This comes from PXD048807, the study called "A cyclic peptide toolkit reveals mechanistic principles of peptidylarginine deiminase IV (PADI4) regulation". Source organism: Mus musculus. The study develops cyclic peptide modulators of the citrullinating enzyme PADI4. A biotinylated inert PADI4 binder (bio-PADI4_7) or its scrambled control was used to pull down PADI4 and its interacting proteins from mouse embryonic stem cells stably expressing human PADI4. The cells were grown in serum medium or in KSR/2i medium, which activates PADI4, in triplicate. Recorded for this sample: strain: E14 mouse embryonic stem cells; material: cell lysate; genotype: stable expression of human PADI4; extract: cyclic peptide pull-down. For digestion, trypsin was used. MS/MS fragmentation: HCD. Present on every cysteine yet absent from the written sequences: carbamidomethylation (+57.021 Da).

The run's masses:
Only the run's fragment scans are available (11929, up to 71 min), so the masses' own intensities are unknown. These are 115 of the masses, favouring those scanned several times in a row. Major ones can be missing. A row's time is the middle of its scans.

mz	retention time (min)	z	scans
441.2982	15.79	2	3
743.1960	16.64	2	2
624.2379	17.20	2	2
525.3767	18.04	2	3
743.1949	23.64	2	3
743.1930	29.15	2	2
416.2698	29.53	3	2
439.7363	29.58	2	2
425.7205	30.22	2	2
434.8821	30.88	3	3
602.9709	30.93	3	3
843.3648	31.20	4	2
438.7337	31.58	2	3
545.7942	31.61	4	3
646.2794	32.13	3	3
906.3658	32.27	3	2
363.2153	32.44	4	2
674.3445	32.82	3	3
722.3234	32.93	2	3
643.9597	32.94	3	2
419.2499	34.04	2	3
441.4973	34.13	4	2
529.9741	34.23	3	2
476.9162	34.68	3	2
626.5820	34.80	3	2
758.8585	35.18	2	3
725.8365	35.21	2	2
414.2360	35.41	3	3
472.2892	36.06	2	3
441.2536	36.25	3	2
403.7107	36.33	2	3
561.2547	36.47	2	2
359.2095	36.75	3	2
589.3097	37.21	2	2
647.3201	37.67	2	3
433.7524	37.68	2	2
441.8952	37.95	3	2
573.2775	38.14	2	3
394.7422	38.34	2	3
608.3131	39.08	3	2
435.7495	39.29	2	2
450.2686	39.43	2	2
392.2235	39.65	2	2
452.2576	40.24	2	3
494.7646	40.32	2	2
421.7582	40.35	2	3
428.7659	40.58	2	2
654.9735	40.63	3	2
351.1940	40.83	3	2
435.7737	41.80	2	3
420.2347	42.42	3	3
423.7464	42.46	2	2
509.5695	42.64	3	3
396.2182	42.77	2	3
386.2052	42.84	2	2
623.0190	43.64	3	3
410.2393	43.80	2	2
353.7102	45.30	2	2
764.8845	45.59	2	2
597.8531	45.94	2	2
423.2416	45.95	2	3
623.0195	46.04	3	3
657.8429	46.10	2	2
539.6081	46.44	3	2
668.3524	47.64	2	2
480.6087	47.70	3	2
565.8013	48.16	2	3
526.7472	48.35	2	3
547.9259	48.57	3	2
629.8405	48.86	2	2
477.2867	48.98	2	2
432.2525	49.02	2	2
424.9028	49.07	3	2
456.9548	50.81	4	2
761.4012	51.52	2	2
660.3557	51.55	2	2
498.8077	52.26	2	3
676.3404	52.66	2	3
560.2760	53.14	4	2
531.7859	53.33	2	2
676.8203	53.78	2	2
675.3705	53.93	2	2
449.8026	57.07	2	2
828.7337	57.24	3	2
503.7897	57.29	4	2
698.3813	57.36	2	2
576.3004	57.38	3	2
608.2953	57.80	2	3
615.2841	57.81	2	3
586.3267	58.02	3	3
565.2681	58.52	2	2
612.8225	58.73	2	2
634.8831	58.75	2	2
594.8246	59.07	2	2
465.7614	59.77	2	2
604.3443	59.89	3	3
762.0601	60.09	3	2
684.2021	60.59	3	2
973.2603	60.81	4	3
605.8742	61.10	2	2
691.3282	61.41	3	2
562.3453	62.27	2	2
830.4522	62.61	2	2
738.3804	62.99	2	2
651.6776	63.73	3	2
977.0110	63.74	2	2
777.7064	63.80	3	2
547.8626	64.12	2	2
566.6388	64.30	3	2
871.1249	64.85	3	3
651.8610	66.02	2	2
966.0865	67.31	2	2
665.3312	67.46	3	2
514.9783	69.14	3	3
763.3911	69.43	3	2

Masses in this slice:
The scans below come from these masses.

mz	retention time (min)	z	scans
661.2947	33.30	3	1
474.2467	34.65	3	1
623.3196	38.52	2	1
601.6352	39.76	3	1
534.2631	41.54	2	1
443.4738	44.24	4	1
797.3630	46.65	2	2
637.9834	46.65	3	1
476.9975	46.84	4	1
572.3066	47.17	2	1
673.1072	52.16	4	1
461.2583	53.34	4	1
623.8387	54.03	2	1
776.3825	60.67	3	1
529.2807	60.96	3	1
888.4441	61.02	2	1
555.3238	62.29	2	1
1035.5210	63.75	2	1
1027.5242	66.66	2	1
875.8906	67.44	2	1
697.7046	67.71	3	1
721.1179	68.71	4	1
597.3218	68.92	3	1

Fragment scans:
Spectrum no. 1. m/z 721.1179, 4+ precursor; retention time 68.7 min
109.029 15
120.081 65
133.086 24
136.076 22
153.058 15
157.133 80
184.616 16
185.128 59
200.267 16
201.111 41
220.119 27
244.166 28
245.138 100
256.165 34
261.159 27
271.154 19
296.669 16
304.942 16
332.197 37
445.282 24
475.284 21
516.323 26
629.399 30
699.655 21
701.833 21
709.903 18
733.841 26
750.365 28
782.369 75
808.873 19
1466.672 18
Leading candidate: AIALFLLPACTFPPPHLEDNM[Oxidation]LCPK, 90%
Peak labels:
109.029 15 n/a
120.081 65 imm. F
133.086 24 n/a
136.076 22 n/a
153.058 15 n/a
157.133 80 a2
184.616 16 n/a
185.128 59 b2
200.267 16 n/a
201.111 41 n/a
220.119 27 n/a
244.166 28 y2
245.138 100 n/a
256.165 34 b3
261.159 27 int LF
271.154 19 n/a
296.669 16 n/a
304.942 16 n/a
332.197 37 int ALF
445.282 24 int IALF
475.284 21 n/a
516.323 26 b5
629.399 30 b6
699.655 21 n/a
701.833 21 n/a
709.903 18 n/a
733.841 26 y12²⁺
750.365 28 y13-CH4SO²⁺
782.369 75 y13²⁺
808.873 19 n/a
1466.672 18 y12

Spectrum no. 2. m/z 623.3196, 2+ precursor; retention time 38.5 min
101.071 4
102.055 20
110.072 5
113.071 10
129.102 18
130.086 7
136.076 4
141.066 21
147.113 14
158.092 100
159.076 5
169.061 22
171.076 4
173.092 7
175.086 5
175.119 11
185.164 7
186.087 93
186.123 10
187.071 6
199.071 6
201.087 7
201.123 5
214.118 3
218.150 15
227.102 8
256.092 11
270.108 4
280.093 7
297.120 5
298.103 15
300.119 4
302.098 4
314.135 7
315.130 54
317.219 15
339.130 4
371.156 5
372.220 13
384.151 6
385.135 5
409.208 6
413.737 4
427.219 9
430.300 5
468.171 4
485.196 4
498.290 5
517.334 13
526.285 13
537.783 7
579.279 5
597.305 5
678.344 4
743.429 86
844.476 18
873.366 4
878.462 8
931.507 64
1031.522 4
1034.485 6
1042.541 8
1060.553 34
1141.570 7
Leading candidate: NAESTPESLVAK, 99%
Peak labels:
101.071 4 n/a
102.055 20 imm. E
110.072 5 n/a
113.071 10 n/a
129.102 18 y1-H2O
130.086 7 y1-NH3
136.076 4 n/a
141.066 21 n/a
147.113 14 y1
158.092 100 a2
159.076 5 n/a
169.061 22 b2-NH3
171.076 4 n/a
173.092 7 int AE-CO
175.086 5 n/a
175.119 11 n/a
185.164 7 n/a
186.087 93 b2
186.123 10 n/a
187.071 6 n/a
199.071 6 n/a
201.087 7 int AE
201.123 5 y2-NH3
214.118 3 n/a
218.150 15 y2
227.102 8 int PE
256.092 11 n/a
270.108 4 n/a
280.093 7 n/a
297.120 5 b3-H2O
298.103 15 b3-NH3
300.119 4 n/a
302.098 4 n/a
314.135 7 int PES
315.130 54 b3
317.219 15 y3
339.130 4 n/a
371.156 5 n/a
372.220 13 y7²⁺
384.151 6 b4-H2O
385.135 5 b4-NH3
409.208 6 n/a
413.737 4 y8-H2O²⁺
427.219 9 int PESL
430.300 5 y4
468.171 4 n/a
485.196 4 b5-H2O
498.290 5 n/a
517.334 13 y5
526.285 13 int PESLV
537.783 7 n/a
579.279 5 n/a
597.305 5 n/a
678.344 4 n/a
743.429 86 y7
844.476 18 y8
873.366 4 n/a
878.462 8 n/a
931.507 64 y9
1031.522 4 n/a
1034.485 6 n/a
1042.541 8 y10-H2O
1060.553 34 y10
1141.570 7 n/a

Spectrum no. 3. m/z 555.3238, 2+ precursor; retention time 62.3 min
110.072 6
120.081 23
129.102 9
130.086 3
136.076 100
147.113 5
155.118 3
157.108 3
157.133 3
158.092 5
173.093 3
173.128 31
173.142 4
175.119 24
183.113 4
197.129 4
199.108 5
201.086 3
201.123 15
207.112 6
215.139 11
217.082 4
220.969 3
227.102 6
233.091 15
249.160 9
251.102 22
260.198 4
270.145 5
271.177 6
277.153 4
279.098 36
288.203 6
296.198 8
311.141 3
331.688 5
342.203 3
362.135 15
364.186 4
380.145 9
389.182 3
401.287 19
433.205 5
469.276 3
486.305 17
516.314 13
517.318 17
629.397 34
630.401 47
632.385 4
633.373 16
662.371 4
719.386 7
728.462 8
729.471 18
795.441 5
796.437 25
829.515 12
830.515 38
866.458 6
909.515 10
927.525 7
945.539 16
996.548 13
Leading candidate: ISLYFPTLR, 99%
Peak labels:
110.072 6 n/a
120.081 23 imm. F
129.102 9 n/a
130.086 3 n/a
136.076 100 imm. Y
147.113 5 n/a
155.118 3 n/a
157.108 3 y1-H2O
157.133 3 n/a
158.092 5 y1-NH3
173.093 3 n/a
173.128 31 a2
173.142 4 n/a
175.119 24 y1
183.113 4 b2-H2O
197.129 4 n/a
199.108 5 n/a
201.086 3 n/a
201.123 15 b2
207.112 6 n/a
215.139 11 n/a
217.082 4 n/a
220.969 3 n/a
227.102 6 n/a
233.091 15 n/a
249.160 9 n/a
251.102 22 n/a
260.198 4 n/a
270.145 5 n/a
271.177 6 y2-NH3
277.153 4 n/a
279.098 36 n/a
288.203 6 y2
296.198 8 b3-H2O
311.141 3 n/a
331.688 5 n/a
342.203 3 n/a
362.135 15 n/a
364.186 4 int SLY
380.145 9 n/a
389.182 3 n/a
401.287 19 n/a
433.205 5 n/a
469.276 3 y4-NH3
486.305 17 y4
516.314 13 n/a
517.318 17 n/a
629.397 34 n/a
630.401 47 n/a
632.385 4 n/a
633.373 16 y5
662.371 4 n/a
719.386 7 n/a
728.462 8 n/a
729.471 18 n/a
795.441 5 n/a
796.437 25 y6
829.515 12 n/a
830.515 38 n/a
866.458 6 n/a
909.515 10 y7
927.525 7 n/a
945.539 16 n/a
996.548 13 y8

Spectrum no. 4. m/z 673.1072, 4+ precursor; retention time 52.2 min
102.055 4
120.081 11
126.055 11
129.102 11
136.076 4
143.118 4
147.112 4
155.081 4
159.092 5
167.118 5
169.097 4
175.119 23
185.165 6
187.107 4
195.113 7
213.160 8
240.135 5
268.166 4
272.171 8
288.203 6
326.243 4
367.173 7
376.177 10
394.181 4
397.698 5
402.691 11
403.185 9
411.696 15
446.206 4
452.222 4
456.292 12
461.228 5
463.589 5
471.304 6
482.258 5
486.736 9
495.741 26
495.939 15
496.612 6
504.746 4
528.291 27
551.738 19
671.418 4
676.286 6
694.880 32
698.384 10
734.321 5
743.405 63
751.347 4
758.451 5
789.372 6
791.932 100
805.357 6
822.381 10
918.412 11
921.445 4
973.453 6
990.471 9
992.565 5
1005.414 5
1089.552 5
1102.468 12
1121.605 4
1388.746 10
Leading candidate: QQHQTQAVSVPPPGLESFSSLAKPR, 99%
Peak labels:
102.055 4 imm. E
120.081 11 imm. F
126.055 11 n/a
129.102 11 n/a
136.076 4 n/a
143.118 4 n/a
147.112 4 n/a
155.081 4 int PG
159.092 5 n/a
167.118 5 int PP-CO
169.097 4 int VS-H2O
175.119 23 y1
185.165 6 n/a
187.107 4 int VS
195.113 7 int PP
213.160 8 n/a
240.135 5 n/a
268.166 4 int PGL
272.171 8 y2
288.203 6 n/a
326.243 4 n/a
367.173 7 b6-H2O²⁺
376.177 10 b6²⁺
394.181 4 b3
397.698 5 n/a
402.691 11 b7-H2O²⁺
403.185 9 b7-NH3²⁺
411.696 15 b7²⁺
446.206 4 n/a
452.222 4 b8-H2O²⁺
456.292 12 n/a
461.228 5 b8²⁺
463.589 5 y13³⁺
471.304 6 y4
482.258 5 n/a
486.736 9 n/a
495.741 26 b9-H2O²⁺
495.939 15 y14³⁺
496.612 6 n/a
504.746 4 b9²⁺
528.291 27 y15³⁺
551.738 19 n/a
671.418 4 y6
676.286 6 n/a
694.880 32 y13²⁺
698.384 10 n/a
734.321 5 b6-NH3
743.405 63 y14²⁺
751.347 4 b6
758.451 5 y7
789.372 6 n/a
791.932 100 y15²⁺
805.357 6 b7-NH3
822.381 10 b7
918.412 11 n/a
921.445 4 b8
973.453 6 n/a
990.471 9 b9-H2O
992.565 5 n/a
1005.414 5 n/a
1089.552 5 b10-H2O
1102.468 12 n/a
1121.605 4 n/a
1388.746 10 y13

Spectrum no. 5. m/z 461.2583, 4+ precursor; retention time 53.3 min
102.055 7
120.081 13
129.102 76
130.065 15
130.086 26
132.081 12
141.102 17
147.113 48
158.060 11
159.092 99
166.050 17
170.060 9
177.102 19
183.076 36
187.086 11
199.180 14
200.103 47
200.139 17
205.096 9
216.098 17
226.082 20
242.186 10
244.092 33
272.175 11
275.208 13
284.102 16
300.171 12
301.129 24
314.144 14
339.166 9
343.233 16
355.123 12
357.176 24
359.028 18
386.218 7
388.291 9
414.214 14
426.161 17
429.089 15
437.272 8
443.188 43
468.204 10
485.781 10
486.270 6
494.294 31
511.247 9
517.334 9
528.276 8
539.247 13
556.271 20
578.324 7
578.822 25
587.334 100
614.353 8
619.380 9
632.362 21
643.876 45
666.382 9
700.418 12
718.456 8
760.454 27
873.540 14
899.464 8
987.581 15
Leading candidate: AQNELIWNIKDELKK, 99%
Peak labels:
102.055 7 imm. E
120.081 13 n/a
129.102 76 y1-H2O
130.065 15 n/a
130.086 26 y1-NH3
132.081 12 n/a
141.102 17 n/a
147.113 48 y1
158.060 11 n/a
159.092 99 imm. W
166.050 17 n/a
170.060 9 n/a
177.102 19 n/a
183.076 36 b2-NH3
187.086 11 n/a
199.180 14 n/a
200.103 47 b2
200.139 17 n/a
205.096 9 n/a
216.098 17 int NE-CO
226.082 20 int NE-H2O
242.186 10 int IK
244.092 33 int NE
272.175 11 int IW-CO
275.208 13 y2
284.102 16 n/a
300.171 12 int IW
301.129 24 int WN
314.144 14 b3
339.166 9 int NEL-H2O
343.233 16 n/a
355.123 12 n/a
357.176 24 int NEL
359.028 18 n/a
386.218 7 n/a
388.291 9 y3
414.214 14 int IWN
426.161 17 b4-NH3
429.089 15 n/a
437.272 8 y7²⁺
443.188 43 b4
468.204 10 n/a
485.781 10 y8-NH3²⁺
486.270 6 n/a
494.294 31 y8²⁺
511.247 9 n/a
517.334 9 y4
528.276 8 a5
539.247 13 b5-NH3
556.271 20 b5
578.324 7 y9-H2O²⁺
578.822 25 y9-NH3²⁺
587.334 100 y9²⁺
614.353 8 y5-H2O
619.380 9 n/a
632.362 21 y5
643.876 45 y10²⁺
666.382 9 n/a
700.418 12 y11²⁺
718.456 8 n/a
760.454 27 y6
873.540 14 y7
899.464 8 n/a
987.581 15 y8

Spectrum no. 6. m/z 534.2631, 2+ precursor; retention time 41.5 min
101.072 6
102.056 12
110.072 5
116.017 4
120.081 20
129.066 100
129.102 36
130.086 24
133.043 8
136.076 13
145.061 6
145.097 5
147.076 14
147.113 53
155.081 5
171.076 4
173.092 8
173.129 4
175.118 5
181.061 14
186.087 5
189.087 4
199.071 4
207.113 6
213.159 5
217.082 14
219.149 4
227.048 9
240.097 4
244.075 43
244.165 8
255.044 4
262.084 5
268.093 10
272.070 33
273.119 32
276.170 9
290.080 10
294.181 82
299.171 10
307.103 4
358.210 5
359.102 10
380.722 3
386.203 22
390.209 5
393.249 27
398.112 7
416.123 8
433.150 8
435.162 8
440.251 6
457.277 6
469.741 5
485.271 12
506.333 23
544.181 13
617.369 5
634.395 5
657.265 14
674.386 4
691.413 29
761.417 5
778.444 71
Leading candidate: ECSGQLVFK, 99%
Peak labels:
101.072 6 imm. Q
102.056 12 a1
110.072 5 n/a
116.017 4 n/a
120.081 20 imm. F
129.066 100 n/a
129.102 36 y1-H2O
130.086 24 y1-NH3
133.043 8 imm. C(cam)
136.076 13 n/a
145.061 6 int SG
145.097 5 n/a
147.076 14 n/a
147.113 53 y1
155.081 5 n/a
171.076 4 n/a
173.092 8 n/a
173.129 4 n/a
175.118 5 n/a
181.061 14 n/a
186.087 5 int GQ
189.087 4 n/a
199.071 4 n/a
207.113 6 n/a
213.159 5 int LV
217.082 14 n/a
219.149 4 n/a
227.048 9 n/a
240.097 4 n/a
244.075 43 n/a
244.165 8 n/a
255.044 4 n/a
262.084 5 a2
268.093 10 n/a
272.070 33 b2-H2O
273.119 32 int SGQ
276.170 9 y2-H2O
290.080 10 b2
294.181 82 y2
299.171 10 int GQL
307.103 4 n/a
358.210 5 n/a
359.102 10 b3-H2O
380.722 3 y7-H2O²⁺
386.203 22 int SGQL
390.209 5 n/a
393.249 27 y3
398.112 7 n/a
416.123 8 b4-H2O
433.150 8 int CSGQ
435.162 8 n/a
440.251 6 n/a
457.277 6 n/a
469.741 5 y8²⁺
485.271 12 n/a
506.333 23 y4
544.181 13 b5-H2O
617.369 5 y5-NH3
634.395 5 y5
657.265 14 b6-H2O
674.386 4 y6-NH3
691.413 29 y6
761.417 5 y7-NH3
778.444 71 y7

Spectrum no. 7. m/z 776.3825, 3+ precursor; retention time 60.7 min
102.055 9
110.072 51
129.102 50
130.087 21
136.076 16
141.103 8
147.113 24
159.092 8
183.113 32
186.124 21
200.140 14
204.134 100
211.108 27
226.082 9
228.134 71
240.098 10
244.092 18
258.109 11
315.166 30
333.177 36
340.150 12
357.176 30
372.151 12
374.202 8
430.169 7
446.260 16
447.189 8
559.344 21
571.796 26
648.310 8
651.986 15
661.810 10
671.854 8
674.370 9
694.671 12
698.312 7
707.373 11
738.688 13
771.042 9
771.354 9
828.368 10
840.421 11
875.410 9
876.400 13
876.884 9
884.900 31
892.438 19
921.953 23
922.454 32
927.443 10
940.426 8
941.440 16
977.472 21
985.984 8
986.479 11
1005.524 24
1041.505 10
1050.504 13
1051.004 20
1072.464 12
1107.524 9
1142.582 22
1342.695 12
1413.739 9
Leading candidate: unidentified

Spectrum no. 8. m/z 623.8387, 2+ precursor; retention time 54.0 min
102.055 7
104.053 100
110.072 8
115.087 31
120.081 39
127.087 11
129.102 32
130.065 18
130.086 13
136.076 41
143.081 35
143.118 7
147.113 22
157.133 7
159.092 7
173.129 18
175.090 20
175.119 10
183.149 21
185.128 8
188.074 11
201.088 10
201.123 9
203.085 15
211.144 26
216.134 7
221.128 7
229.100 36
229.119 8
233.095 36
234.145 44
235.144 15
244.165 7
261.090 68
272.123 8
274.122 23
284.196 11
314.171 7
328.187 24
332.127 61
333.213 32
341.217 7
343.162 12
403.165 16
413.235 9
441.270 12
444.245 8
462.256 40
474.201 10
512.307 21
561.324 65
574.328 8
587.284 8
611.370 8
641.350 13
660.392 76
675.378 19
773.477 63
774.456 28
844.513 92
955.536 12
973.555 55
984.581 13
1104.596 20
Leading candidate: AAMEALVVEVSK, 99%
Peak labels:
102.055 7 imm. E
104.053 100 imm. M
110.072 8 n/a
115.087 31 a2
120.081 39 n/a
127.087 11 n/a
129.102 32 y1-H2O
130.065 18 n/a
130.086 13 y1-NH3
136.076 41 n/a
143.081 35 b2
143.118 7 n/a
147.113 22 y1
157.133 7 int AL-CO
159.092 7 n/a
173.129 18 n/a
175.090 20 int AM-CO
175.119 10 n/a
183.149 21 n/a
185.128 8 int AL
188.074 11 n/a
201.088 10 int EA
201.123 9 int VE-CO
203.085 15 int AM
211.144 26 n/a
216.134 7 y2-H2O
221.128 7 n/a
229.100 36 n/a
229.119 8 int VE
233.095 36 int ME-CO
234.145 44 y2
235.144 15 n/a
244.165 7 n/a
261.090 68 int ME
272.123 8 n/a
274.122 23 b3
284.196 11 int ALV
314.171 7 int EAL
328.187 24 int VVE
332.127 61 int AME
333.213 32 y3
341.217 7 n/a
343.162 12 n/a
403.165 16 b4
413.235 9 n/a
441.270 12 int LVVE
444.245 8 y4-H2O
462.256 40 y4
474.201 10 b5
512.307 21 n/a
561.324 65 y5
574.328 8 n/a
587.284 8 b6
611.370 8 n/a
641.350 13 n/a
660.392 76 y6
675.378 19 n/a
773.477 63 y7
774.456 28 n/a
844.513 92 y8
955.536 12 y9-H2O
973.555 55 y9
984.581 13 n/a
1104.596 20 y10

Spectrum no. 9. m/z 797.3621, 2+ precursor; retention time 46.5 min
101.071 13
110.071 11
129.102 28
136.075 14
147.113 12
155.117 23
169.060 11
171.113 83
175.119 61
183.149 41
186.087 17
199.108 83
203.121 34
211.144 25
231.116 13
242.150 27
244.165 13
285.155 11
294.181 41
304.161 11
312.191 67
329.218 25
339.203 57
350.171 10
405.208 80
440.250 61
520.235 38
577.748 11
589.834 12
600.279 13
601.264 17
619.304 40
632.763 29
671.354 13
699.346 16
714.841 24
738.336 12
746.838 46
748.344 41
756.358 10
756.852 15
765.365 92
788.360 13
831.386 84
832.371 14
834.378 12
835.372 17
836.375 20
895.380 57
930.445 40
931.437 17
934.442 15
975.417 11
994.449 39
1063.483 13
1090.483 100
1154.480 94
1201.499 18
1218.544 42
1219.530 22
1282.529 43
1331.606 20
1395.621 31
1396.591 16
Leading candidate: TPLQCVM[Oxidation]EVDTER, 99%
Peak labels:
101.071 13 imm. Q
110.071 11 n/a
129.102 28 n/a
136.075 14 n/a
147.113 12 n/a
155.117 23 n/a
169.060 11 n/a
171.113 83 a2
175.119 61 y1
183.149 41 int PL-CO
186.087 17 n/a
199.108 83 b2
203.121 34 n/a
211.144 25 int PL
231.116 13 n/a
242.150 27 int LQ
244.165 13 n/a
285.155 11 n/a
294.181 41 b3-H2O
304.161 11 y2
312.191 67 b3
329.218 25 n/a
339.203 57 int PLQ
350.171 10 n/a
405.208 80 y3
440.250 61 b4
520.235 38 y4
577.748 11 y9²⁺
589.834 12 n/a
600.279 13 b5
601.264 17 n/a
619.304 40 y5
632.763 29 y10-H2O²⁺
671.354 13 a6
699.346 16 b6
714.841 24 y12-CH4SO²⁺
738.336 12 n/a
746.838 46 y12²⁺
748.344 41 y6
756.358 10 n/a
756.852 15 n/a
765.365 92 parent-CH4SO²⁺
788.360 13 parent-H2O²⁺
831.386 84 y7-CH4SO
832.371 14 n/a
834.378 12 n/a
835.372 17 n/a
836.375 20 n/a
895.380 57 y7
930.445 40 y8-CH4SO
931.437 17 n/a
934.442 15 n/a
975.417 11 b8
994.449 39 y8
1063.483 13 n/a
1090.483 100 y9-CH4SO
1154.480 94 y9
1201.499 18 n/a
1218.544 42 y10-CH4SO
1219.530 22 n/a
1282.529 43 y10
1331.606 20 n/a
1395.621 31 y11
1396.591 16 n/a

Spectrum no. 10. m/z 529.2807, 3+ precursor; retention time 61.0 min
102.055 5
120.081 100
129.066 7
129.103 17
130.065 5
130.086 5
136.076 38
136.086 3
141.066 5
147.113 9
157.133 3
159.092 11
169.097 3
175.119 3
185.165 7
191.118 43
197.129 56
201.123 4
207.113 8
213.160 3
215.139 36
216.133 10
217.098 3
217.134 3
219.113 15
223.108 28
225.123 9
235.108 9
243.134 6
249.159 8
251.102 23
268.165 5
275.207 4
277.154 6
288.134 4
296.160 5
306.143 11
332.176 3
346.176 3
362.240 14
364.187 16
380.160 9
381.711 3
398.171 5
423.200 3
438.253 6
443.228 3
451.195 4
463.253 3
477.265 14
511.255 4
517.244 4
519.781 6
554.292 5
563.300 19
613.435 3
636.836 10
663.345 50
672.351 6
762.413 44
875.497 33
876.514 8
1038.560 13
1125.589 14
Leading candidate: ELAFSYLVWDSKK, 99%
Peak labels:
102.055 5 a1
120.081 100 imm. F
129.066 7 n/a
129.103 17 y1-H2O
130.065 5 n/a
130.086 5 y1-NH3
136.076 38 imm. Y
136.086 3 n/a
141.066 5 n/a
147.113 9 y1
157.133 3 n/a
159.092 11 imm. W
169.097 3 n/a
175.119 3 n/a
185.165 7 int LV-CO
191.118 43 int AF-CO
197.129 56 n/a
201.123 4 n/a
207.113 8 int FS-CO
213.160 3 int LV
215.139 36 a2
216.133 10 int SK
217.098 3 int FS-H2O
217.134 3 n/a
219.113 15 int AF
223.108 28 int SY-CO
225.123 9 b2-H2O
235.108 9 int FS
243.134 6 b2
249.159 8 int YL-CO
251.102 23 int SY
268.165 5 n/a
275.207 4 y2
277.154 6 int YL
288.134 4 int AFS-H2O
296.160 5 b3-H2O
306.143 11 int AFS
332.176 3 y5²⁺
346.176 3 int SYL-H2O
362.240 14 y3
364.187 16 int SYL
380.160 9 int FSY-H2O
381.711 3 y6²⁺
398.171 5 int FSY
423.200 3 n/a
438.253 6 y7²⁺
443.228 3 b4-H2O
451.195 4 n/a
463.253 3 int SYLV
477.265 14 y4
511.255 4 int FSYL
517.244 4 n/a
519.781 6 y8²⁺
554.292 5 y9-H2O²⁺
563.300 19 y9²⁺
613.435 3 n/a
636.836 10 y10²⁺
663.345 50 y5
672.351 6 y11²⁺
762.413 44 y6
875.497 33 y7
876.514 8 n/a
1038.560 13 y8
1125.589 14 y9

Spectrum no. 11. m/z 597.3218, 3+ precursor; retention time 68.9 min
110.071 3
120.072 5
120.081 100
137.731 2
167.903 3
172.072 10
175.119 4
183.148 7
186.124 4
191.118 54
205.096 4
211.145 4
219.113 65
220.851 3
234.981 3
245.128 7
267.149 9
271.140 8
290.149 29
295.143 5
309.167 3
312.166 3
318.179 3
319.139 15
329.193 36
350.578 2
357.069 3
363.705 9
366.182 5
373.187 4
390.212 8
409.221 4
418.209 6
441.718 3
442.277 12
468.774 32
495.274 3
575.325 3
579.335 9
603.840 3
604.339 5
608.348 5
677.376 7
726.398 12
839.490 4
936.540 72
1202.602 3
Leading candidate: FAAFFGNVPIFHIPGR, 99%
Peak labels:
110.071 3 imm. H
120.072 5 n/a
120.081 100 imm. F
137.731 2 n/a
167.903 3 n/a
172.072 10 int GN
175.119 4 y1
183.148 7 int PI-CO
186.124 4 n/a
191.118 54 a2
205.096 4 int FG
211.145 4 int PI
219.113 65 b2
220.851 3 n/a
234.981 3 n/a
245.128 7 n/a
267.149 9 int FF-CO
271.140 8 int GNV
290.149 29 b3
295.143 5 int FF
309.167 3 n/a
312.166 3 y3-NH3
318.179 3 n/a
319.139 15 int FGN
329.193 36 y3
350.578 2 n/a
357.069 3 n/a
363.705 9 y6²⁺
366.182 5 int AFF
373.187 4 n/a
390.212 8 n/a
409.221 4 n/a
418.209 6 int FGNV
441.718 3 n/a
442.277 12 y4
468.774 32 y8²⁺
495.274 3 int PIFH
575.325 3 y10²⁺
579.335 9 y5
603.840 3 y11²⁺
604.339 5 n/a
608.348 5 n/a
677.376 7 y12²⁺
726.398 12 y6
839.490 4 y7
936.540 72 y8
1202.602 3 n/a

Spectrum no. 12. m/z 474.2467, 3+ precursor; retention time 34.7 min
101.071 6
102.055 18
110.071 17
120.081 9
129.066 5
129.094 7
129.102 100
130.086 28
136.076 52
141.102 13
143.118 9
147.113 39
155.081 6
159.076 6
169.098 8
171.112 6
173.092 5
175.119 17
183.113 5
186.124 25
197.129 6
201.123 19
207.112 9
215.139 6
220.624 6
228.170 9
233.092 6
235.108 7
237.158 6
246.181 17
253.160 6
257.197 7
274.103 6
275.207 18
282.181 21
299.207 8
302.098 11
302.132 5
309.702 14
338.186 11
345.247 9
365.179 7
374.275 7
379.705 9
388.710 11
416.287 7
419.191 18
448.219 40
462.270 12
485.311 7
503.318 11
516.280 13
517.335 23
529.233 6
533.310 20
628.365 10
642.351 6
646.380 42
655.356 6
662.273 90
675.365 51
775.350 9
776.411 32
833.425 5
Leading candidate: TRDSSDIETAVVK, 99%
Peak labels:
101.071 6 n/a
102.055 18 imm. E
110.071 17 n/a
120.081 9 n/a
129.066 5 n/a
129.094 7 n/a
129.102 100 y1-H2O
130.086 28 y1-NH3
136.076 52 n/a
141.102 13 n/a
143.118 9 n/a
147.113 39 y1
155.081 6 n/a
159.076 6 n/a
169.098 8 n/a
171.112 6 n/a
173.092 5 n/a
175.119 17 n/a
183.113 5 n/a
186.124 25 n/a
197.129 6 n/a
201.123 19 n/a
207.112 9 n/a
215.139 6 n/a
220.624 6 n/a
228.170 9 y2-H2O
233.092 6 n/a
235.108 7 n/a
237.158 6 n/a
246.181 17 y2
253.160 6 n/a
257.197 7 n/a
274.103 6 n/a
275.207 18 n/a
282.181 21 n/a
299.207 8 n/a
302.098 11 n/a
302.132 5 int ETA
309.702 14 n/a
338.186 11 n/a
345.247 9 y3
365.179 7 n/a
374.275 7 n/a
379.705 9 n/a
388.710 11 n/a
416.287 7 y4
419.191 18 n/a
448.219 40 n/a
462.270 12 n/a
485.311 7 n/a
503.318 11 n/a
516.280 13 n/a
517.335 23 y5
529.233 6 b5-H2O
533.310 20 n/a
628.365 10 y6-H2O
642.351 6 n/a
646.380 42 y6
655.356 6 n/a
662.273 90 b6
675.365 51 n/a
775.350 9 b7
776.411 32 n/a
833.425 5 n/a

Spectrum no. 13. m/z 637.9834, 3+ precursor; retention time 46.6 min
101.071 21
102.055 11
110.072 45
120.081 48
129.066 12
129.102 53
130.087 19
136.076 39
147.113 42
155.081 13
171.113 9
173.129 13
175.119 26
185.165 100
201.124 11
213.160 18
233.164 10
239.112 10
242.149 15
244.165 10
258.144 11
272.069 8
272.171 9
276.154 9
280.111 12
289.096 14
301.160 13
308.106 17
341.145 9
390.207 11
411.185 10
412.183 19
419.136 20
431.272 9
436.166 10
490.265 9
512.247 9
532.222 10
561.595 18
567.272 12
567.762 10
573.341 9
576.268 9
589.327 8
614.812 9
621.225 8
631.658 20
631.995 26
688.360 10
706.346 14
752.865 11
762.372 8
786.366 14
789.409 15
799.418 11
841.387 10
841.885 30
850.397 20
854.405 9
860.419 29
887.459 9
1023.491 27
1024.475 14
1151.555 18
Leading candidate: VIQCFIQYGNEEQRK, 99%
Peak labels:
101.071 21 imm. Q
102.055 11 imm. E
110.072 45 n/a
120.081 48 imm. F
129.066 12 n/a
129.102 53 y1-H2O
130.087 19 y1-NH3
136.076 39 imm. Y
147.113 42 y1
155.081 13 n/a
171.113 9 n/a
173.129 13 n/a
175.119 26 n/a
185.165 100 a2
201.124 11 n/a
213.160 18 b2
233.164 10 n/a
239.112 10 n/a
242.149 15 int IQ
244.165 10 n/a
258.144 11 n/a
272.069 8 n/a
272.171 9 n/a
276.154 9 n/a
280.111 12 int CF-CO
289.096 14 int QC
301.160 13 n/a
308.106 17 int CF
341.145 9 n/a
390.207 11 n/a
411.185 10 n/a
412.183 19 n/a
419.136 20 n/a
431.272 9 y3
436.166 10 int QCF
490.265 9 n/a
512.247 9 y8²⁺
532.222 10 n/a
561.595 18 n/a
567.272 12 y9-H2O²⁺
567.762 10 y9-NH3²⁺
573.341 9 n/a
576.268 9 y9²⁺
589.327 8 n/a
614.812 9 n/a
621.225 8 n/a
631.658 20 n/a
631.995 26 n/a
688.360 10 n/a
706.346 14 y11²⁺
752.865 11 n/a
762.372 8 n/a
786.366 14 y12²⁺
789.409 15 n/a
799.418 11 n/a
841.387 10 y13-H2O²⁺
841.885 30 y13-NH3²⁺
850.397 20 y13²⁺
854.405 9 n/a
860.419 29 y7
887.459 9 n/a
1023.491 27 y8
1024.475 14 n/a
1151.555 18 y9

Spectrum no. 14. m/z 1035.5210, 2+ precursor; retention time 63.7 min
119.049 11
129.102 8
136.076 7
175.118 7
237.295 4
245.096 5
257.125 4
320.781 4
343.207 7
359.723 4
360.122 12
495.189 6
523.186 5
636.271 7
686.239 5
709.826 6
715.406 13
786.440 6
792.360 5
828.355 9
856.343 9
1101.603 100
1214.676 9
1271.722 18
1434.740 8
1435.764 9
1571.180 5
Leading candidate: LPM[Oxidation]DYYGIPFAAPTALASR, 90%
Peak labels:
119.049 11 n/a
129.102 8 n/a
136.076 7 imm. Y
175.118 7 y1
237.295 4 n/a
245.096 5 int PM[Oxidation]
257.125 4 n/a
320.781 4 n/a
343.207 7 n/a
359.723 4 n/a
360.122 12 int PM[Oxidation]D
495.189 6 n/a
523.186 5 int PM[Oxidation]DY
636.271 7 b5
686.239 5 n/a
709.826 6 n/a
715.406 13 y7
786.440 6 y8
792.360 5 n/a
828.355 9 a7
856.343 9 b7
1101.603 100 y11
1214.676 9 y12
1271.722 18 y13
1434.740 8 n/a
1435.764 9 n/a
1571.180 5 n/a

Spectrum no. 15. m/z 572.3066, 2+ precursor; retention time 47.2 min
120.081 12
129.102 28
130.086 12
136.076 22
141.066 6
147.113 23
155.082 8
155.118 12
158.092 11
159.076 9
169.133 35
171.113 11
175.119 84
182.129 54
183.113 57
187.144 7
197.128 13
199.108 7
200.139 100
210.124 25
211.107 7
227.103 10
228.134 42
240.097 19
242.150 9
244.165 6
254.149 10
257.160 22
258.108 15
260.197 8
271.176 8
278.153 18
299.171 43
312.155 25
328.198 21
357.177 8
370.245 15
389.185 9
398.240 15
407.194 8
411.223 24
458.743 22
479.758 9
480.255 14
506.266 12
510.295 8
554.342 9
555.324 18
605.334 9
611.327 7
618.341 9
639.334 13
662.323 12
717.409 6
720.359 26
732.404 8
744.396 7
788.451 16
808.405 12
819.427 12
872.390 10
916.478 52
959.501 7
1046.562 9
Leading candidate: QVPVDVVEMK, 99%
Peak labels:
120.081 12 n/a
129.102 28 y1-H2O
130.086 12 y1-NH3
136.076 22 n/a
141.066 6 n/a
147.113 23 y1
155.082 8 n/a
155.118 12 n/a
158.092 11 n/a
159.076 9 n/a
169.133 35 n/a
171.113 11 n/a
175.119 84 n/a
182.129 54 n/a
183.113 57 n/a
187.144 7 n/a
197.128 13 n/a
199.108 7 n/a
200.139 100 a2
210.124 25 b2-H2O
211.107 7 b2-NH3
227.103 10 n/a
228.134 42 b2
240.097 19 n/a
242.150 9 n/a
244.165 6 n/a
254.149 10 n/a
257.160 22 n/a
258.108 15 n/a
260.197 8 n/a
271.176 8 n/a
278.153 18 y2
299.171 43 n/a
312.155 25 int PVD
328.198 21 n/a
357.177 8 n/a
370.245 15 n/a
389.185 9 y3-H2O
398.240 15 n/a
407.194 8 y3
411.223 24 int VPVD
458.743 22 y8²⁺
479.758 9 n/a
480.255 14 n/a
506.266 12 y4
510.295 8 int PVDVV
554.342 9 n/a
555.324 18 n/a
605.334 9 y5
611.327 7 n/a
618.341 9 n/a
639.334 13 int PVDVVE
662.323 12 n/a
717.409 6 n/a
720.359 26 y6
732.404 8 n/a
744.396 7 n/a
788.451 16 n/a
808.405 12 n/a
819.427 12 y7
872.390 10 n/a
916.478 52 y8
959.501 7 n/a
1046.562 9 n/a

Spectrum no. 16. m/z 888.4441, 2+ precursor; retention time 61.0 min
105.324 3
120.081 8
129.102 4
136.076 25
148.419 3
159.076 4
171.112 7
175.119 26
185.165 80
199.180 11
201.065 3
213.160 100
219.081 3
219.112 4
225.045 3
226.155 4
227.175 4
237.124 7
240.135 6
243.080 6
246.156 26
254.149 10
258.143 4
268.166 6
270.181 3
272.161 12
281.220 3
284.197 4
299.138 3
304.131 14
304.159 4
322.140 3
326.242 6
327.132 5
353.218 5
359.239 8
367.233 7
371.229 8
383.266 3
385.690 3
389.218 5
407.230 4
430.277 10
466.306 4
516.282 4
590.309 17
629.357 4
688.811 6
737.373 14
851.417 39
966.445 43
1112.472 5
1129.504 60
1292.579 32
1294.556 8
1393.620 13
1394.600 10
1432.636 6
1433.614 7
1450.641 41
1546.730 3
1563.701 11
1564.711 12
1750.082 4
Leading candidate: VLIGTYYDNFCAIAR, 99%
Peak labels:
105.324 3 n/a
120.081 8 imm. F
129.102 4 n/a
136.076 25 imm. Y
148.419 3 n/a
159.076 4 int GT
171.112 7 int IG
175.119 26 y1
185.165 80 a2
199.180 11 int LI-CO
201.065 3 n/a
213.160 100 b2
219.081 3 n/a
219.112 4 n/a
225.045 3 n/a
226.155 4 n/a
227.175 4 int LI
237.124 7 n/a
240.135 6 n/a
243.080 6 n/a
246.156 26 y2
254.149 10 int IGT-H2O
258.143 4 n/a
268.166 6 n/a
270.181 3 n/a
272.161 12 int IGT
281.220 3 n/a
284.197 4 int LIG
299.138 3 int YY-CO
304.131 14 int GTY-H2O
304.159 4 n/a
322.140 3 int GTY
326.242 6 b3
327.132 5 int YY
353.218 5 n/a
359.239 8 y3
367.233 7 n/a
371.229 8 n/a
383.266 3 b4
385.690 3 n/a
389.218 5 n/a
407.230 4 n/a
430.277 10 y4
466.306 4 b5-H2O
516.282 4 n/a
590.309 17 y5
629.357 4 b6-H2O
688.811 6 n/a
737.373 14 y6
851.417 39 y7
966.445 43 y8
1112.472 5 y9-NH3
1129.504 60 y9
1292.579 32 y10
1294.556 8 n/a
1393.620 13 y11
1394.600 10 n/a
1432.636 6 y12-H2O
1433.614 7 y12-NH3
1450.641 41 y12
1546.730 3 n/a
1563.701 11 n/a
1564.711 12 n/a
1750.082 4 n/a

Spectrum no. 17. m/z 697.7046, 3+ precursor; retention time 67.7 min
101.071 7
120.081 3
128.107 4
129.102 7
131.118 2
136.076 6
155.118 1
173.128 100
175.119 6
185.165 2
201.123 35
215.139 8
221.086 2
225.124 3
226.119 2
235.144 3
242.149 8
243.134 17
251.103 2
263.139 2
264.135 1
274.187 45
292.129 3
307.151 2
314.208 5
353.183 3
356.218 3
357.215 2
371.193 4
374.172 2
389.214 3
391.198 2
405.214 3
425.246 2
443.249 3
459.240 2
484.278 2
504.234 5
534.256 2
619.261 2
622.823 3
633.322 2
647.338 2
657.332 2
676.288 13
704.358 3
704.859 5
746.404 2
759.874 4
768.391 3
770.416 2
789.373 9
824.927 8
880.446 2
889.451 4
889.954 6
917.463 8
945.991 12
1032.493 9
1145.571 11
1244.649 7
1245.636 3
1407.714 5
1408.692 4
Leading candidate: TVLELQYVLDKLGDDDVR, 99%
Peak labels:
101.071 7 imm. Q
120.081 3 n/a
128.107 4 n/a
129.102 7 n/a
131.118 2 n/a
136.076 6 imm. Y
155.118 1 n/a
173.128 100 a2
175.119 6 y1
185.165 2 n/a
201.123 35 b2
215.139 8 int LE-CO
221.086 2 n/a
225.124 3 int LE-H2O
226.119 2 n/a
235.144 3 int YV-CO
242.149 8 int LQ
243.134 17 int LE
251.103 2 n/a
263.139 2 int YV
264.135 1 int QY-CO
274.187 45 y2
292.129 3 int QY
307.151 2 n/a
314.208 5 b3
353.183 3 int ELQ-H2O
356.218 3 int LEL
357.215 2 int LDK
371.193 4 int ELQ
374.172 2 n/a
389.214 3 y3
391.198 2 int QYV
405.214 3 int LQY
425.246 2 n/a
443.249 3 b4
459.240 2 y8²⁺
484.278 2 int LELQ
504.234 5 y4
534.256 2 int ELQY
619.261 2 y5
622.823 3 y11²⁺
633.322 2 n/a
647.338 2 n/a
657.332 2 n/a
676.288 13 y6
704.358 3 y12²⁺
704.859 5 n/a
746.404 2 n/a
759.874 4 y13-NH3²⁺
768.391 3 y13²⁺
770.416 2 n/a
789.373 9 y7
824.927 8 y14²⁺
880.446 2 y15-H2O²⁺
889.451 4 y15²⁺
889.954 6 y15²⁺ M+1
917.463 8 y8
945.991 12 y16²⁺
1032.493 9 y9
1145.571 11 y10
1244.649 7 y11
1245.636 3 n/a
1407.714 5 y12
1408.692 4 n/a

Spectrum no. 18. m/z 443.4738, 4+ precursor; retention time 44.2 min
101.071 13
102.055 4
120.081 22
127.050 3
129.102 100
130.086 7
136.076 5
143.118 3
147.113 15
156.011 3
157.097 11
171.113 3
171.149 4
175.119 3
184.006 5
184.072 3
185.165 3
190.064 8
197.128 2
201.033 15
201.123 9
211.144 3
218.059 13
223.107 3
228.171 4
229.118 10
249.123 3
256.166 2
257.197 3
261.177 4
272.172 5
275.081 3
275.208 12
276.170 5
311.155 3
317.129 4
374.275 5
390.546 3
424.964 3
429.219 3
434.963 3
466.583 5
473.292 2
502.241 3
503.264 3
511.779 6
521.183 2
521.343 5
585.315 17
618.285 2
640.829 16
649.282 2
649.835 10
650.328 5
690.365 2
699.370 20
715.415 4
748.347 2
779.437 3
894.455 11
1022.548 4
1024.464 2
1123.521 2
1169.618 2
Leading candidate: GCGVVEFKDEEFVKK, 99%
Peak labels:
101.071 13 n/a
102.055 4 imm. E
120.081 22 imm. F
127.050 3 n/a
129.102 100 y1-H2O
130.086 7 y1-NH3
136.076 5 n/a
143.118 3 n/a
147.113 15 y1
156.011 3 n/a
157.097 11 int GV
171.113 3 n/a
171.149 4 n/a
175.119 3 n/a
184.006 5 n/a
184.072 3 n/a
185.165 3 n/a
190.064 8 a2
197.128 2 n/a
201.033 15 n/a
201.123 9 int VE-CO
211.144 3 n/a
218.059 13 b2
223.107 3 n/a
228.171 4 int VK
229.118 10 int VE
249.123 3 n/a
256.166 2 int GVV
257.197 3 y2-H2O
261.177 4 y4²⁺
272.172 5 n/a
275.081 3 b3
275.208 12 y2
276.170 5 int FK
311.155 3 n/a
317.129 4 int CGV
374.275 5 y3
390.546 3 y9³⁺
424.964 3 n/a
429.219 3 y14⁴⁺
434.963 3 n/a
466.583 5 y11³⁺
473.292 2 n/a
502.241 3 n/a
503.264 3 y8-NH3²⁺
511.779 6 y8²⁺
521.183 2 n/a
521.343 5 y4
585.315 17 y9²⁺
618.285 2 n/a
640.829 16 y10-H2O²⁺
649.282 2 n/a
649.835 10 y10²⁺
650.328 5 n/a
690.365 2 y11-H2O²⁺
699.370 20 y11²⁺
715.415 4 n/a
748.347 2 n/a
779.437 3 y6
894.455 11 y7
1022.548 4 y8
1024.464 2 n/a
1123.521 2 n/a
1169.618 2 y9

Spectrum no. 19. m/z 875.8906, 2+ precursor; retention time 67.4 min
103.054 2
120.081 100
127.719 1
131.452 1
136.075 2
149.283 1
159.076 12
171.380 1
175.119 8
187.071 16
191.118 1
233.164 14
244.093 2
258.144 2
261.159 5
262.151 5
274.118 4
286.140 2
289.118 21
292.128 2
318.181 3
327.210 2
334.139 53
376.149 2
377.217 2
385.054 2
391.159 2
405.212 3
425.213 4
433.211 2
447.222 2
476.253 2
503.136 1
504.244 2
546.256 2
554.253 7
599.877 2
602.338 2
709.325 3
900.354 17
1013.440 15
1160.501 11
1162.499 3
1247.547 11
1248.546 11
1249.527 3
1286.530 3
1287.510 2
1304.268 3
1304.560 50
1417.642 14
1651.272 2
Leading candidate: RLEEADWEMSAGGGSR, 40%
Peak labels:
103.054 2 n/a
120.081 100 n/a
127.719 1 n/a
131.452 1 n/a
136.075 2 n/a
149.283 1 n/a
159.076 12 n/a
171.380 1 n/a
175.119 8 y1
187.071 16 n/a
191.118 1 n/a
233.164 14 n/a
244.093 2 n/a
258.144 2 n/a
261.159 5 n/a
262.151 5 y2
274.118 4 n/a
286.140 2 n/a
289.118 21 n/a
292.128 2 n/a
318.181 3 n/a
327.210 2 n/a
334.139 53 n/a
376.149 2 n/a
377.217 2 n/a
385.054 2 n/a
391.159 2 n/a
405.212 3 n/a
425.213 4 n/a
433.211 2 y5
447.222 2 n/a
476.253 2 n/a
503.136 1 n/a
504.244 2 y6
546.256 2 n/a
554.253 7 n/a
599.877 2 n/a
602.338 2 n/a
709.325 3 n/a
900.354 17 n/a
1013.440 15 n/a
1160.501 11 b9
1162.499 3 n/a
1247.547 11 b10
1248.546 11 b10 M+1
1249.527 3 n/a
1286.530 3 n/a
1287.510 2 n/a
1304.268 3 n/a
1304.560 50 n/a
1417.642 14 n/a
1651.272 2 n/a

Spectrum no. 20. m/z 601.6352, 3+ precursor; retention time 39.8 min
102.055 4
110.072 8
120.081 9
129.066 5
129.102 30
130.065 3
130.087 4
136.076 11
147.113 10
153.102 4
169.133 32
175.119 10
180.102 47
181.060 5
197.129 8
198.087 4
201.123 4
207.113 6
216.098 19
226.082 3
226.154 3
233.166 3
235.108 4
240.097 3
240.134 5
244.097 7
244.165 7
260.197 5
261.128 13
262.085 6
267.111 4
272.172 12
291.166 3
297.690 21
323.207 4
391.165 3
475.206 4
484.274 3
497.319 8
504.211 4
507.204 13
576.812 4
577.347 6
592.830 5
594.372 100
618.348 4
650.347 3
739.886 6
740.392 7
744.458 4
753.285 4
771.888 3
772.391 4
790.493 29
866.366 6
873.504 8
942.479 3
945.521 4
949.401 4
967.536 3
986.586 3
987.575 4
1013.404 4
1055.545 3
Leading candidate: LM[Oxidation]NEFTNM[Oxidation]PVPPKPR, 99%
Peak labels:
102.055 4 imm. E
110.072 8 n/a
120.081 9 imm. F
129.066 5 n/a
129.102 30 n/a
130.065 3 n/a
130.087 4 n/a
136.076 11 n/a
147.113 10 n/a
153.102 4 n/a
169.133 32 n/a
175.119 10 y1
180.102 47 n/a
181.060 5 n/a
197.129 8 b2-CH4SO
198.087 4 n/a
201.123 4 n/a
207.113 6 n/a
216.098 19 n/a
226.082 3 n/a
226.154 3 n/a
233.166 3 n/a
235.108 4 n/a
240.097 3 n/a
240.134 5 n/a
244.097 7 n/a
244.165 7 n/a
260.197 5 n/a
261.128 13 b2
262.085 6 n/a
267.111 4 n/a
272.172 12 y2
291.166 3 n/a
297.690 21 y5²⁺
323.207 4 int PPK
391.165 3 n/a
475.206 4 n/a
484.274 3 n/a
497.319 8 y4
504.211 4 b4
507.204 13 n/a
576.812 4 y10²⁺
577.347 6 y5-NH3
592.830 5 n/a
594.372 100 y5
618.348 4 y11-CH4SO²⁺
650.347 3 y11²⁺
739.886 6 y13-CH4SO²⁺
740.392 7 y13-CH4SO²⁺ M+1
744.458 4 n/a
753.285 4 n/a
771.888 3 y13²⁺
772.391 4 y13²⁺ M+1
790.493 29 y7
866.366 6 b7
873.504 8 n/a
942.479 3 n/a
945.521 4 n/a
949.401 4 b8-CH4SO
967.536 3 n/a
986.586 3 n/a
987.575 4 y9-CH4SO
1013.404 4 b8
1055.545 3 n/a

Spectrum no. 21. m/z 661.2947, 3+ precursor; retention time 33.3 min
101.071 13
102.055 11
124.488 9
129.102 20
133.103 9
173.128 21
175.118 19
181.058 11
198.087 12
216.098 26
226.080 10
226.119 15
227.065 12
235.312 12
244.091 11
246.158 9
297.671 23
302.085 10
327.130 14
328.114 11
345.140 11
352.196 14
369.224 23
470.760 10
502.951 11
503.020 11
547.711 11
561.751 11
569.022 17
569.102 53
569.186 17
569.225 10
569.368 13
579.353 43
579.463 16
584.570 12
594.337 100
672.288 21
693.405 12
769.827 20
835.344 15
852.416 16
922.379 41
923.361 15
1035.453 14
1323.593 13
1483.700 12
Leading candidate: QDTVSQNSSLSYCHEAR, 99%
Peak labels:
101.071 13 a1
102.055 11 imm. E
124.488 9 n/a
129.102 20 n/a
133.103 9 n/a
173.128 21 n/a
175.118 19 y1
181.058 11 n/a
198.087 12 n/a
216.098 26 a2
226.080 10 b2-H2O
226.119 15 n/a
227.065 12 b2-NH3
235.312 12 n/a
244.091 11 b2
246.158 9 y2
297.671 23 n/a
302.085 10 n/a
327.130 14 b3-H2O
328.114 11 b3-NH3
345.140 11 b3
352.196 14 n/a
369.224 23 n/a
470.760 10 n/a
502.951 11 n/a
503.020 11 n/a
547.711 11 n/a
561.751 11 y9²⁺
569.022 17 n/a
569.102 53 n/a
569.186 17 n/a
569.225 10 n/a
569.368 13 n/a
579.353 43 n/a
579.463 16 n/a
584.570 12 n/a
594.337 100 n/a
672.288 21 y5
693.405 12 n/a
769.827 20 y13²⁺
835.344 15 y6
852.416 16 n/a
922.379 41 y7
923.361 15 n/a
1035.453 14 y8
1323.593 13 y11
1483.700 12 n/a

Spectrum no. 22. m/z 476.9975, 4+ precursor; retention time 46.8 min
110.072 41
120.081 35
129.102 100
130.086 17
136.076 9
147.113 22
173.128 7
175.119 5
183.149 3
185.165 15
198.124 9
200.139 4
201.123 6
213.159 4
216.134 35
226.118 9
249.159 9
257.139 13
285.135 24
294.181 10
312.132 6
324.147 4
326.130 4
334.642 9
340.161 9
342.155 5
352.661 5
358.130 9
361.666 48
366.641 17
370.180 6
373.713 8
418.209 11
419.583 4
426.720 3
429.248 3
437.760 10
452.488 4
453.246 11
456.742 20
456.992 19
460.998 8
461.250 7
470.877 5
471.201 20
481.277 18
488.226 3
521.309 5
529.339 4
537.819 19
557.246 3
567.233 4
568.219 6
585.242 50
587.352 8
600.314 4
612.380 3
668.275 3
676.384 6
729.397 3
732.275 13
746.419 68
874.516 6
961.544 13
Leading candidate: HFGENM[Oxidation]VISKPQNLFK, 99%
Peak labels:
110.072 41 imm. H
120.081 35 imm. F
129.102 100 y1-H2O
130.086 17 y1-NH3
136.076 9 n/a
147.113 22 y1
173.128 7 int IS-CO
175.119 5 n/a
183.149 3 n/a
185.165 15 int VI-CO
198.124 9 int PQ-CO
200.139 4 n/a
201.123 6 int IS
213.159 4 int VI
216.134 35 int SK
226.118 9 int PQ
249.159 9 n/a
257.139 13 a2
285.135 24 b2
294.181 10 y2
312.132 6 n/a
324.147 4 b3-H2O
326.130 4 n/a
334.642 9 n/a
340.161 9 int PQN
342.155 5 b3
352.661 5 n/a
358.130 9 b6-NH3²⁺
361.666 48 n/a
366.641 17 b6²⁺
370.180 6 n/a
373.713 8 y6²⁺
418.209 11 n/a
419.583 4 n/a
426.720 3 n/a
429.248 3 y7-NH3²⁺
437.760 10 y7²⁺
452.488 4 n/a
453.246 11 int PQNL
456.742 20 n/a
456.992 19 n/a
460.998 8 parent-CH4SO⁴⁺
461.250 7 parent-CH4SO⁴⁺ M+1
470.877 5 n/a
471.201 20 b4
481.277 18 y8²⁺
488.226 3 n/a
521.309 5 y4
529.339 4 n/a
537.819 19 y9²⁺
557.246 3 a5
567.233 4 b5-H2O
568.219 6 b5-NH3
585.242 50 b5
587.352 8 y10²⁺
600.314 4 int PQNLF
612.380 3 n/a
668.275 3 b6-CH4SO
676.384 6 n/a
729.397 3 y6-NH3
732.275 13 b6
746.419 68 y6
874.516 6 y7
961.544 13 y8

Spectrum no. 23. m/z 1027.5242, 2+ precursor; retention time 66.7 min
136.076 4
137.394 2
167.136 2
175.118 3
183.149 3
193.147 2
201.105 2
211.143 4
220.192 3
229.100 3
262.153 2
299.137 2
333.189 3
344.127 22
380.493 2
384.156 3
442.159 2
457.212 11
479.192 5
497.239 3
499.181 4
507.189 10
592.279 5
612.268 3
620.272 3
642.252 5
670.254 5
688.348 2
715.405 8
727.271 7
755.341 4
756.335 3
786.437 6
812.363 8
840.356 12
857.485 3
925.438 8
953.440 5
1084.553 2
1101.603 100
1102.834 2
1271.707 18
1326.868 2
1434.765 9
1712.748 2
Against scan 14, the neutral mass is about 15.99 Da lighter. Recurring here: that scan's y1, y7, y8, y11 and y13. Shifted by that mass: that scan's b5 to 620.272, b7 to 840.356.
Leading candidate: LPMDYYGIPFAAPTALASR, 99%
Peak labels:
136.076 4 imm. Y
137.394 2 n/a
167.136 2 n/a
175.118 3 y1
183.149 3 a2
193.147 2 n/a
201.105 2 int PM-CO
211.143 4 b2
220.192 3 n/a
229.100 3 int PM
262.153 2 y2
299.137 2 n/a
333.189 3 y3
344.127 22 int PMD
380.493 2 n/a
384.156 3 int YYG
442.159 2 int DYY
457.212 11 b4
479.192 5 n/a
497.239 3 int YYGI
499.181 4 int DYYG
507.189 10 int PMDY
592.279 5 a5
612.268 3 n/a
620.272 3 b5
642.252 5 n/a
670.254 5 int PMDYY
688.348 2 n/a
715.405 8 y7
727.271 7 int PMDYYG
755.341 4 n/a
756.335 3 n/a
786.437 6 y8
812.363 8 a7
840.356 12 b7
857.485 3 y9
925.438 8 n/a
953.440 5 b8
1084.553 2 n/a
1101.603 100 y11
1102.834 2 n/a
1271.707 18 y13
1326.868 2 n/a
1434.765 9 y14
1712.748 2 n/a

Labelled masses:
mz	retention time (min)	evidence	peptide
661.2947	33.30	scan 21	QDTVSQNSSLSYCHEAR
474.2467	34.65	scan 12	TRDSSDIETAVVK
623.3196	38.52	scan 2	NAESTPESLVAK
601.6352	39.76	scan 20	LM[Oxidation]NEFTNM[Oxidation]PVPPKPR
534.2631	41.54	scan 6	ECSGQLVFK
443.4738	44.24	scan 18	GCGVVEFKDEEFVKK
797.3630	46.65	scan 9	TPLQCVM[Oxidation]EVDTER
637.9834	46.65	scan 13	VIQCFIQYGNEEQRK
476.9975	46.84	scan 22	HFGENM[Oxidation]VISKPQNLFK
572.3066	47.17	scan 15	QVPVDVVEMK
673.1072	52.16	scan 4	QQHQTQAVSVPPPGLESFSSLAKPR
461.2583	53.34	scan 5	AQNELIWNIKDELKK
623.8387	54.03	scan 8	AAMEALVVEVSK
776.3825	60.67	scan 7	unassigned
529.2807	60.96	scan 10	ELAFSYLVWDSKK
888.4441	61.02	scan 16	VLIGTYYDNFCAIAR
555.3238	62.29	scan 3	ISLYFPTLR
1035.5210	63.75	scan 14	LPM[Oxidation]DYYGIPFAAPTALASR
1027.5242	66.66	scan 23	LPMDYYGIPFAAPTALASR
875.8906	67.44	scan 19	RLEEADWEMSAGGGSR (only a guess)
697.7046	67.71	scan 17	TVLELQYVLDKLGDDDVR
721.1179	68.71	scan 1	AIALFLLPACTFPPPHLEDNM[Oxidation]LCPK
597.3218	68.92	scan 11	FAAFFGNVPIFHIPGR